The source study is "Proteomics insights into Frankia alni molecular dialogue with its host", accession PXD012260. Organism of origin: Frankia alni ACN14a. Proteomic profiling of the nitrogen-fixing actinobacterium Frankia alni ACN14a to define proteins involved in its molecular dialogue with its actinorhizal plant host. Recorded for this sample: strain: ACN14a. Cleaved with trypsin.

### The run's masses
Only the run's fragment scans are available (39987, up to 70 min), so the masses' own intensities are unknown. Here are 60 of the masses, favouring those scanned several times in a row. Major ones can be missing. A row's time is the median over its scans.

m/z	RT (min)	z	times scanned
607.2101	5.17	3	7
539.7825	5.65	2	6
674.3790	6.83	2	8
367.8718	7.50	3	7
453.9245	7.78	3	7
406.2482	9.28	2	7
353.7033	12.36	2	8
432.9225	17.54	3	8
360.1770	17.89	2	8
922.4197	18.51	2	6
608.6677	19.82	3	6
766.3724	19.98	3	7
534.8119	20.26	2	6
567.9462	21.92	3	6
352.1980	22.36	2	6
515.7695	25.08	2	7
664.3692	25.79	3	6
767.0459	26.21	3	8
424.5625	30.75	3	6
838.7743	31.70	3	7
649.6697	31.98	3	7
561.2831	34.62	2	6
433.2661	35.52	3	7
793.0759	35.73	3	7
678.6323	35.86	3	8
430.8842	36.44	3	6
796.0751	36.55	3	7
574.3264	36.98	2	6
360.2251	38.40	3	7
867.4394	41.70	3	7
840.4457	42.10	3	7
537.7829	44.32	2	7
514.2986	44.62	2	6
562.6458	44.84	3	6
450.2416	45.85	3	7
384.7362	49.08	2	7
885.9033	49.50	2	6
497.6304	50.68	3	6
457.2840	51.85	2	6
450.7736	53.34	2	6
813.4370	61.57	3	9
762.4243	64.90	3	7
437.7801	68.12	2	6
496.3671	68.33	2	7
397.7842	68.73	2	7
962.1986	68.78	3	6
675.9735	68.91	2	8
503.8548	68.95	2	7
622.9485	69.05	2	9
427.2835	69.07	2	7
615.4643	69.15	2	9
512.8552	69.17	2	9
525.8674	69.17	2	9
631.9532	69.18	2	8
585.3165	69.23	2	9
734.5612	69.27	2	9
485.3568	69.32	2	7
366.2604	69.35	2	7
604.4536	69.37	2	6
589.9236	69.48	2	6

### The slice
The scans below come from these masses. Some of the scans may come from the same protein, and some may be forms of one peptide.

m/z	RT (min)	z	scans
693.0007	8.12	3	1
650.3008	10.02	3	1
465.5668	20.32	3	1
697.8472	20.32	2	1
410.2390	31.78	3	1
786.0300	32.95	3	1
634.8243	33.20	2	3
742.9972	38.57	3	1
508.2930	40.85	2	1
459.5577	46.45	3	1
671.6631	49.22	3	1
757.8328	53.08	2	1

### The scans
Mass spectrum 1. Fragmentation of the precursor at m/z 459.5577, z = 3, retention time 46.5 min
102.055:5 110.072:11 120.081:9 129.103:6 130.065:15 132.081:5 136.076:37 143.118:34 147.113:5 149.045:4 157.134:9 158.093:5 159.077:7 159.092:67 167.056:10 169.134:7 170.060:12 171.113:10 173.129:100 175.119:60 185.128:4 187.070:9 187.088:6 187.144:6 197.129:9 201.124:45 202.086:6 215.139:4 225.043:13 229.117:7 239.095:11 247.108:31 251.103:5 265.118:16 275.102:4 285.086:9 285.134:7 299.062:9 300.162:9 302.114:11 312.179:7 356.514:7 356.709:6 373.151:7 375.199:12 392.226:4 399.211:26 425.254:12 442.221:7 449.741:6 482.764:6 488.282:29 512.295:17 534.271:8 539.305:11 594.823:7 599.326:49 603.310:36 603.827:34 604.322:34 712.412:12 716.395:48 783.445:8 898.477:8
Interpreted peaks: y1 at 175.12; y2 at 312.18; y3 at 399.21; y4 at 512.30; y5 at 599.33; y6 at 712.41; y6 2+ at 356.71; y7 at 783.45; y7 2+ at 392.23; y8 at 898.48; y8 2+ at 449.74; y8 3+ at 300.16; y1-NH3 at 158.09; y9-NH3 2+ at 534.27; b2-H2O at 275.10; a1 at 102.06; a2 at 265.12; WDA internal at 373.15; imm(H) at 110.07; imm(Y) at 136.08; imm(W) at 159.09
Peptide call: EYWDALSLSHR
ID confidence: 99%
Source protein: Terpene synthesis protein (FRAAL5491, Q0REI6)

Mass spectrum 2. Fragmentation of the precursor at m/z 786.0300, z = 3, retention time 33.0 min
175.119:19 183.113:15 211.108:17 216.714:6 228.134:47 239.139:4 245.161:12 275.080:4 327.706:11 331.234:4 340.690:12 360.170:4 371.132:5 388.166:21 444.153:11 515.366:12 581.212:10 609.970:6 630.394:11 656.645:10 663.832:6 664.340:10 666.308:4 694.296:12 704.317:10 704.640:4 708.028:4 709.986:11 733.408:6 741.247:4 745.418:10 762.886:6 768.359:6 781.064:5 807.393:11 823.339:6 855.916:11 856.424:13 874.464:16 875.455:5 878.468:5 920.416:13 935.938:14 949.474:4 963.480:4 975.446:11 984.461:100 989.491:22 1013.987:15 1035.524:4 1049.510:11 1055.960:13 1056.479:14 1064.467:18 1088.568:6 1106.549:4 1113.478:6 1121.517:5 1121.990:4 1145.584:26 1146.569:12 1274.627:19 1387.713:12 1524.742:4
Interpreted peaks: y4 at 515.37; y5 at 630.39; y6 at 745.42; y7 at 874.46; y8 at 989.49; y9 at 1088.57; y10 at 1145.58; y11 at 1274.63; y12 at 1387.71; y13 at 1524.74; y13 2+ at 762.89; y15 2+ at 855.92; y16 2+ at 935.94; y17 2+ at 984.46; y17 3+ at 656.65; y18 2+ at 1064.47; y18 3+ at 709.99; y19 2+ at 1121.52; b2 at 228.13; b3 at 388.17; y17-H2O 2+ at 975.45; y18-NH3 2+ at 1055.96; b2-NH3 at 211.11; b3-NH3 at 371.13; a3 at 360.17; NC[+57.0215] internal at 275.08; PC[+57.0215]GE internal at 444.15; PC[+57.0215]GEH internal at 581.21; PC[+57.0215]GEHI internal at 694.30; y15 2+ iso1 at 856.42
Peptide call: LNC[+57.0215]PC[+57.0215]GEHIEGVDEDDLVRK picked at isotope +1
ID confidence: 99%
Source protein: DUF1059 domain-containing protein (FRAAL4207, Q0RI23)

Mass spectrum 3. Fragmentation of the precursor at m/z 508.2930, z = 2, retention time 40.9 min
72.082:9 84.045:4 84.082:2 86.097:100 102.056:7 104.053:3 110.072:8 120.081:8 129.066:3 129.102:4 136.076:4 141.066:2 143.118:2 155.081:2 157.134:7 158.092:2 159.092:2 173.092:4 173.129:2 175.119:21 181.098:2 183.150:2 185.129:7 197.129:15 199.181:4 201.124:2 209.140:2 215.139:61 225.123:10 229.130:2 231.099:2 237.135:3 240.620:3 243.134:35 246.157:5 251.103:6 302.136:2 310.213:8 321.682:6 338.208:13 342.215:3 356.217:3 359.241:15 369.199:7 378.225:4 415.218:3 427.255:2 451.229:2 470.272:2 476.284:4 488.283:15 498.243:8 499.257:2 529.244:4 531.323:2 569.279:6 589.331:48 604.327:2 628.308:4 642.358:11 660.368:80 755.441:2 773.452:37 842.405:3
Interpreted peaks: y1 at 175.12; y2 at 246.16; y3 at 359.24; y4 at 488.28; y5 at 589.33; y6 at 660.37; y7 at 773.45; b2 at 243.13; b3 at 356.22; b4 at 427.26; y1-NH3 at 158.09; y2-NH3 at 229.13; y3-NH3 at 342.22; y4-H2O at 470.27; y6-H2O at 642.36; y6-H2O 2+ at 321.68; y7-H2O at 755.44; y7-H2O 2+ at 378.23; b2-H2O at 225.12; b3-H2O at 338.21; a1 at 102.06; a2 at 215.14; AT-H2O internal at 155.08; IA-CO internal at 157.13; AT internal at 173.09; IA internal at 185.13; TE internal at 231.10; ATE internal at 302.14; IATE internal at 415.22; imm(E-H2O) at 84.05; imm(L/I) at 86.10
Peptide call: ELIATELAR
ID confidence: 99%
Source protein: Terpene synthesis protein (FRAAL5491, Q0REI6)

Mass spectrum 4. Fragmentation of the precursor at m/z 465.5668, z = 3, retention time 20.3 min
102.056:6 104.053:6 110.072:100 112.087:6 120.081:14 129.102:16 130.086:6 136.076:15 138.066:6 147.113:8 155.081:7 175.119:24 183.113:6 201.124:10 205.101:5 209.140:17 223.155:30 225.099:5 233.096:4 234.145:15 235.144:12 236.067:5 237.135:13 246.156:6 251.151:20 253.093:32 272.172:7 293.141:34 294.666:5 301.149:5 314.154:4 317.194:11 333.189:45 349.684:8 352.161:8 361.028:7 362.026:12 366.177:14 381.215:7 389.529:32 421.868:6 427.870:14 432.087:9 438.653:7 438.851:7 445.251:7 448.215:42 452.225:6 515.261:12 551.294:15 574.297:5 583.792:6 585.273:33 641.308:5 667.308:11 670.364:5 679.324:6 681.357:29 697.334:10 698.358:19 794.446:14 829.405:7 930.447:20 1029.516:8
Interpreted peaks: y1 at 175.12; y3 at 333.19; y4 at 448.22; y5 at 585.27; y5 2+ at 293.14; y6 at 698.36; y6 2+ at 349.68; y7 at 829.41; y8 at 930.45; y9 at 1029.52; y9 2+ at 515.26; y10 2+ at 583.79; y10 3+ at 389.53; y11 2+ at 641.31; y11 3+ at 427.87; b3 at 366.18; b6 at 697.33; b6-H2O at 679.32; a2 at 201.12; TM-CO internal at 205.10; HV-CO internal at 209.14; LH-CO internal at 223.16; DH-CO internal at 225.10; TM internal at 233.10; HV internal at 237.14; LH internal at 251.15; DH internal at 253.09; DHV internal at 352.16; VTML internal at 445.25; imm(M) at 104.05; imm(H) at 110.07; imm(R-NH3) at 112.09
Peptide call: IDHVTMLHDGTR
ID confidence: 99%
Source protein: Terpene synthesis protein (FRAAL5491, Q0REI6)

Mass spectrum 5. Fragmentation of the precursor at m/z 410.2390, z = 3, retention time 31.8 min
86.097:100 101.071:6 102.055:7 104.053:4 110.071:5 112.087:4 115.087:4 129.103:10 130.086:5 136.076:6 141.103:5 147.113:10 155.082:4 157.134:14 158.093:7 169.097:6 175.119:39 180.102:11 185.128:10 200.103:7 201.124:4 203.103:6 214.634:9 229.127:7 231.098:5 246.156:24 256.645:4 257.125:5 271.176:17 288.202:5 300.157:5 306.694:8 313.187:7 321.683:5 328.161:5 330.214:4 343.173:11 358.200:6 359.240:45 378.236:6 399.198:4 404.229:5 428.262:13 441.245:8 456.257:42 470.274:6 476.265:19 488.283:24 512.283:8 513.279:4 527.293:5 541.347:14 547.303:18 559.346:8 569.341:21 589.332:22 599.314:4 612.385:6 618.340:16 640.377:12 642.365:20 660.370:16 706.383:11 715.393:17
Compared with scan 3, the neutral mass is about 213.12 Da heavier. Recurring here: scan 3's y1, y2, y3, y4, y5 and y6. Shifted by that mass: scan 3's b2 to 456.26 (b4 here), b3 to 569.34 (b5 here), b4 to 640.38 (b6 here).
Interpreted peaks: y1 at 175.12; y2 at 246.16; y3 at 359.24; y4 at 488.28; y5 at 589.33; y6 at 660.37; b3 at 343.17; b4 at 456.26; b5 at 569.34; b6 at 640.38; y1-NH3 at 158.09; y2-NH3 at 229.13; y4-H2O at 470.27; y6-H2O 2+ at 321.68; a4 at 428.26; a5 at 541.35; a6 at 612.39; TE-CO internal at 203.10; TE internal at 231.10; imm(L/I) at 86.10; imm(E) at 102.06; imm(R-NH3) at 112.09
Peptide call: GRELIATELAR
ID confidence: 99%
Source protein: Terpene synthesis protein (FRAAL5491, Q0REI6)
Likely also present: IAQQAPAAGMLR [z=3] - b2 at 185.13; y2 at 288.20; b3 at 313.19; b4 at 441.25; y4 at 476.27; b5 at 512.28; y5 at 547.30; y6 at 618.34; y7 at 715.39

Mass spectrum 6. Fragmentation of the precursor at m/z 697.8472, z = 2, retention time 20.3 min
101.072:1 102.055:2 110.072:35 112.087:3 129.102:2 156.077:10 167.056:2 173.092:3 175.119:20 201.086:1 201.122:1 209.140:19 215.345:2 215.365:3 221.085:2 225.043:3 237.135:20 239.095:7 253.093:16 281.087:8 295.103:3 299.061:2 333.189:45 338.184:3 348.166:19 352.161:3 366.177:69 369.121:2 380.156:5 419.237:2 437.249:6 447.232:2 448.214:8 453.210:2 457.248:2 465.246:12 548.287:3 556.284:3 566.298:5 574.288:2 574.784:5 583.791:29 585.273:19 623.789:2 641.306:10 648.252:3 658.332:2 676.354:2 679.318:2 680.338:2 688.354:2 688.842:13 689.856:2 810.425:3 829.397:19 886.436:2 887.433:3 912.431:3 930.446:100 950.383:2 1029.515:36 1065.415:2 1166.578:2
Same neutral mass as scan 4, in a different charge state and at about the same time. Shared peaks include that scan's y3, y4, y5, y7, y8, y9, y10 2+ and y11 2+.
Interpreted peaks: y1 at 175.12; y3 at 333.19; y4 at 448.21; y5 at 585.27; y7 at 829.40; y8 at 930.45; y9 at 1029.52; y10 at 1166.58; y10 2+ at 583.79; y11 2+ at 641.31; b3 at 366.18; b4 at 465.25; b5 at 566.30; b7 at 810.43; y8-H2O at 912.43; y10-H2O 2+ at 574.78; b3-H2O at 348.17; b4-H2O at 447.23; b5-H2O at 548.29; b6-H2O at 679.32; a2 at 201.12; a3 at 338.18; a4 at 437.25; p-H2O 2+ at 688.84; HV-CO internal at 209.14; HV internal at 237.14; DH internal at 253.09; DHV internal at 352.16; DHVT internal at 453.21; imm(H) at 110.07; imm(R-NH3) at 112.09
Peptide call: IDHVTMLHDGTR
ID confidence: 99%
Source protein: Terpene synthesis protein (FRAAL5491, Q0REI6)

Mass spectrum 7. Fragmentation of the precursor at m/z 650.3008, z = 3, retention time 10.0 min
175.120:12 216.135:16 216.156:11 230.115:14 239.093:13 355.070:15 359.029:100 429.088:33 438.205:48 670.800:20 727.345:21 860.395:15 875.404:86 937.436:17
Interpreted peaks: y1 at 175.12; y7 at 875.40; y7 2+ at 438.21; y11 2+ at 670.80; y12 2+ at 727.35; y14 2+ at 860.40; b2 at 230.12; b8 at 937.44
Peptide call: TQEHLAEQHPSHEYSR
ID confidence: 90%
Source protein: DUF1059 domain-containing protein (FRAAL4207, Q0RI23)

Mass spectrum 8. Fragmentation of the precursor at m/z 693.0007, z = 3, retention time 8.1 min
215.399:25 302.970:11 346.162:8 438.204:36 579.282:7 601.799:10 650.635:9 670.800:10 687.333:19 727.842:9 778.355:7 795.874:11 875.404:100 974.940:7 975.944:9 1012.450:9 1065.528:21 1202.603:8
Relative to scan 7, this peptide measures about 128.10 Da heavier. Recurring here: that scan's y7, y7 2+ and y11 2+. Shifted by that mass: scan 7's b8 to 1065.53 (b9 here).
Interpreted peaks: y5 2+ at 346.16; y6 at 778.36; y7 at 875.40; y7 2+ at 438.20; y8 at 1012.45; y11 2+ at 670.80; y13 2+ at 795.87; y16 2+ at 974.94; b9 at 1065.53; b10 at 1202.60; b10 2+ at 601.80; p-NH3 3+ at 687.33
Peptide call: KTQEHLAEQHPSHEYSR
ID confidence: 90%
Source protein: DUF1059 domain-containing protein (FRAAL4207, Q0RI23)

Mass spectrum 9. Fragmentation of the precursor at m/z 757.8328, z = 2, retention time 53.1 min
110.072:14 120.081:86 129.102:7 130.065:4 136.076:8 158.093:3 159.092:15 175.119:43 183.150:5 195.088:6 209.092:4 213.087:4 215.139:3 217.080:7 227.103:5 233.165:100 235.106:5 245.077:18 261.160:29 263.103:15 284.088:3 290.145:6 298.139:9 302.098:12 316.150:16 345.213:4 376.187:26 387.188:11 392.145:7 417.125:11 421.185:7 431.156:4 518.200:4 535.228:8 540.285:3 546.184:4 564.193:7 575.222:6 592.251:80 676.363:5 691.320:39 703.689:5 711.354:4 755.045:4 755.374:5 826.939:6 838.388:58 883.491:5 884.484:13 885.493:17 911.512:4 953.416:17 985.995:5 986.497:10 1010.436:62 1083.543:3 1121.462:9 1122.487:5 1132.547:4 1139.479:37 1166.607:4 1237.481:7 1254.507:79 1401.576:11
Interpreted peaks: y1 at 175.12; y2 at 290.15; y3 at 421.19; y4 at 535.23; y5 at 592.25; y6 at 691.32; y7 at 838.39; y8 at 953.42; y9 at 1010.44; y10 at 1139.48; y11 at 1254.51; y12 at 1401.58; b2 at 261.16; b3 at 376.19; y1-NH3 at 158.09; y4-NH3 at 518.20; y5-NH3 at 575.22; y10-H2O at 1121.46; y11-NH3 at 1237.48; a2 at 233.17; DE-CO internal at 217.08; FD-CO internal at 235.11; DE internal at 245.08; FD internal at 263.10; DEG-H2O internal at 284.09; DEG internal at 302.10; FDE internal at 392.15; DEGD internal at 417.13; imm(F) at 120.08
Peptide call: LFDEGDFVGNMDR
ID confidence: 99%
Source protein: Terpene synthesis protein (FRAAL5491, Q0REI6)

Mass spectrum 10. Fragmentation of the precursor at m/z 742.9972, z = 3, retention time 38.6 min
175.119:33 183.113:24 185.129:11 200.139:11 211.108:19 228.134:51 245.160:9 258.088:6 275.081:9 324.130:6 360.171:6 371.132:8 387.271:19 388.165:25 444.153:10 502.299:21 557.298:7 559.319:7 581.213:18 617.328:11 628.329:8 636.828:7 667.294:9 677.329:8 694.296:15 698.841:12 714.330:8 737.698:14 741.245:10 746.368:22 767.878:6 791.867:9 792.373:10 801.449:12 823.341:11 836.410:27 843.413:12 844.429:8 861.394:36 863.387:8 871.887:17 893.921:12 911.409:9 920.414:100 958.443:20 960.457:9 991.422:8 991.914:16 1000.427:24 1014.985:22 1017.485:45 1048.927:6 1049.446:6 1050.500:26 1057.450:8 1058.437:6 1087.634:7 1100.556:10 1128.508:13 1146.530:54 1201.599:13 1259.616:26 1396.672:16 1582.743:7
Interpreted peaks: y1 at 175.12; y3 at 387.27; y4 at 502.30; y5 at 617.33; y6 at 746.37; y7 at 861.39; y8 at 960.46; y9 at 1017.49; y10 at 1146.53; y11 at 1259.62; y12 at 1396.67; y12 2+ at 698.84; y14 at 1582.74; y14 2+ at 791.87; y15 2+ at 871.89; y16 2+ at 920.41; y17 2+ at 1000.43; y18 2+ at 1057.45; b2 at 228.13; b3 at 388.17; y10-H2O at 1128.51; y16-H2O 2+ at 911.41; y17-H2O 2+ at 991.42; y17-NH3 2+ at 991.91; y18-NH3 2+ at 1048.93; b2-NH3 at 211.11; a2 at 200.14; a3 at 360.17; C[+57.0215]P internal at 258.09; NC[+57.0215] internal at 275.08; GEH internal at 324.13; PC[+57.0215]GE internal at 444.15; PC[+57.0215]GEH internal at 581.21; PC[+57.0215]GEHI internal at 694.30; y14 2+ iso1 at 792.37
Peptide call: LNC[+57.0215]PC[+57.0215]GEHIEGVDEDDLVR
ID confidence: 99%
Source protein: DUF1059 domain-containing protein (FRAAL4207, Q0RI23)

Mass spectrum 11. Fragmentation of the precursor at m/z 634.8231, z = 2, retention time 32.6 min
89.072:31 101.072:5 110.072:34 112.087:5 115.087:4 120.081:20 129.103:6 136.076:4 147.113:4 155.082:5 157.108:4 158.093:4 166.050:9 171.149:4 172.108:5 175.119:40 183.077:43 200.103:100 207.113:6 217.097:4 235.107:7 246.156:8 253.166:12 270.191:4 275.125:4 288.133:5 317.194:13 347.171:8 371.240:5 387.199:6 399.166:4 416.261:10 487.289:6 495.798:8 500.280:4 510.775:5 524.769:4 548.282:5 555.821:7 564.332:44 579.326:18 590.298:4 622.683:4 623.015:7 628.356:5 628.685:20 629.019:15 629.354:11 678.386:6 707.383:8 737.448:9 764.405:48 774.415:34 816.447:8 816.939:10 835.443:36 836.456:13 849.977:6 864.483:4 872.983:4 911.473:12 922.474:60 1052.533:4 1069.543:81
Interpreted peaks: y1 at 175.12; y2 at 246.16; y3 at 317.19; y4 at 416.26; y5 at 579.33; y6 at 707.38; y7 at 764.41; y8 at 835.44; y9 at 922.47; y10 at 1069.54; b2 at 200.10; b3 at 347.17; y1-H2O at 157.11; y1-NH3 at 158.09; y11-H2O 2+ at 590.30; b2-NH3 at 183.08; a2 at 172.11; FS-CO internal at 207.11; FS-H2O internal at 217.10; FS internal at 235.11; imm(Q) at 101.07; imm(R-NH3) at 112.09; imm(F) at 120.08; imm(Y) at 136.08
Peptide call: AQFSAGQYVAAR
ID confidence: 99%
Source protein: Uncharacterized protein (FRAAL5188, Q0RFB8)

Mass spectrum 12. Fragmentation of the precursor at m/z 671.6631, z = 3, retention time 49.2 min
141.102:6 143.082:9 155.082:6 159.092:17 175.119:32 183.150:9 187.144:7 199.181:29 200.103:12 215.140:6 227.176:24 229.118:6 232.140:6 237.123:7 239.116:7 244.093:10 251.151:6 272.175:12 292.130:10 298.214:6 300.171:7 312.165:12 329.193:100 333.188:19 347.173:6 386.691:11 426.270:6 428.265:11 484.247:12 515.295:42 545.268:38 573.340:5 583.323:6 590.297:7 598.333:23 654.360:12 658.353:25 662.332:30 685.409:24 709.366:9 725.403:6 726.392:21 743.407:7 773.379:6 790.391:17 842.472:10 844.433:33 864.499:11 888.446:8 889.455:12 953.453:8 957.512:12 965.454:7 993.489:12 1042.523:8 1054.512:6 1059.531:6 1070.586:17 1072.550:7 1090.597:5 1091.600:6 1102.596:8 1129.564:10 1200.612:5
Interpreted peaks: y1 at 175.12; y2 at 232.14; y3 at 329.19; y4 at 428.27; y5 at 515.30; y6 at 662.33; y7 at 790.39; y8 at 953.45; y9 at 1054.51; b2 at 227.18; b3 at 298.21; b4 at 426.27; b5 at 573.34; b8 at 888.45; y3-NH3 at 312.17; y6-CH4SO at 598.33; y7-CH4SO at 726.39; y7-H2O 2+ at 386.69; y8-CH4SO at 889.46; b10-H2O at 1042.52; a2 at 199.18; PG internal at 155.08; AQ internal at 200.10; YQ internal at 292.13; AQF internal at 347.17
Peptide call: LLAQFAEDATYQM[+15.9949]SVPGR
ID confidence: 99%
Source protein: Terpene synthesis protein (FRAAL5491, Q0REI6)
Likely also present: RLVDTGTVLDVC[+57.0215]PVSNLR [z=3] - b7 at 743.41; b8 at 842.47; y9 at 1059.53; b10 at 1070.59

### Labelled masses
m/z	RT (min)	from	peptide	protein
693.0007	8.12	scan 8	KTQEHLAEQHPSHEYSR	DUF1059 domain-containing protein (Q0RI23)
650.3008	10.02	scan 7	TQEHLAEQHPSHEYSR	DUF1059 domain-containing protein (Q0RI23)
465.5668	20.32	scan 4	IDHVTMLHDGTR	Terpene synthesis protein (Q0REI6)
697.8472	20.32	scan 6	IDHVTMLHDGTR	Terpene synthesis protein (Q0REI6)
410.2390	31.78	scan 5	GRELIATELAR	Terpene synthesis protein (Q0REI6)
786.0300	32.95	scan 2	LNC[+57.0215]PC[+57.0215]GEHIEGVDEDDLVRK picked at isotope +1	DUF1059 domain-containing protein (Q0RI23)
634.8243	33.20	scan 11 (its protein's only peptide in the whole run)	AQFSAGQYVAAR	Uncharacterized protein (Q0RFB8) (rests on one peptide)
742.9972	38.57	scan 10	LNC[+57.0215]PC[+57.0215]GEHIEGVDEDDLVR	DUF1059 domain-containing protein (Q0RI23)
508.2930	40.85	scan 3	ELIATELAR	Terpene synthesis protein (Q0REI6)
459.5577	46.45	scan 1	EYWDALSLSHR	Terpene synthesis protein (Q0REI6)
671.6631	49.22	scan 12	LLAQFAEDATYQM[+15.9949]SVPGR	Terpene synthesis protein (Q0REI6)
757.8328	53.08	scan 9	LFDEGDFVGNMDR	Terpene synthesis protein (Q0REI6)

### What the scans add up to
- Scans 1, 3, 4, 5, 6, 9 and 12: 6 peptides of Terpene synthesis protein (FRAAL5491, Q0REI6). These scans cover residues 15-45, 50-60, 87-98 and 120-130 of its 147 residues.
- Scans 2, 7, 8 and 10: 4 peptides of DUF1059 domain-containing protein (FRAAL4207, Q0RI23). These scans cover residues 4-39 of its 47 residues.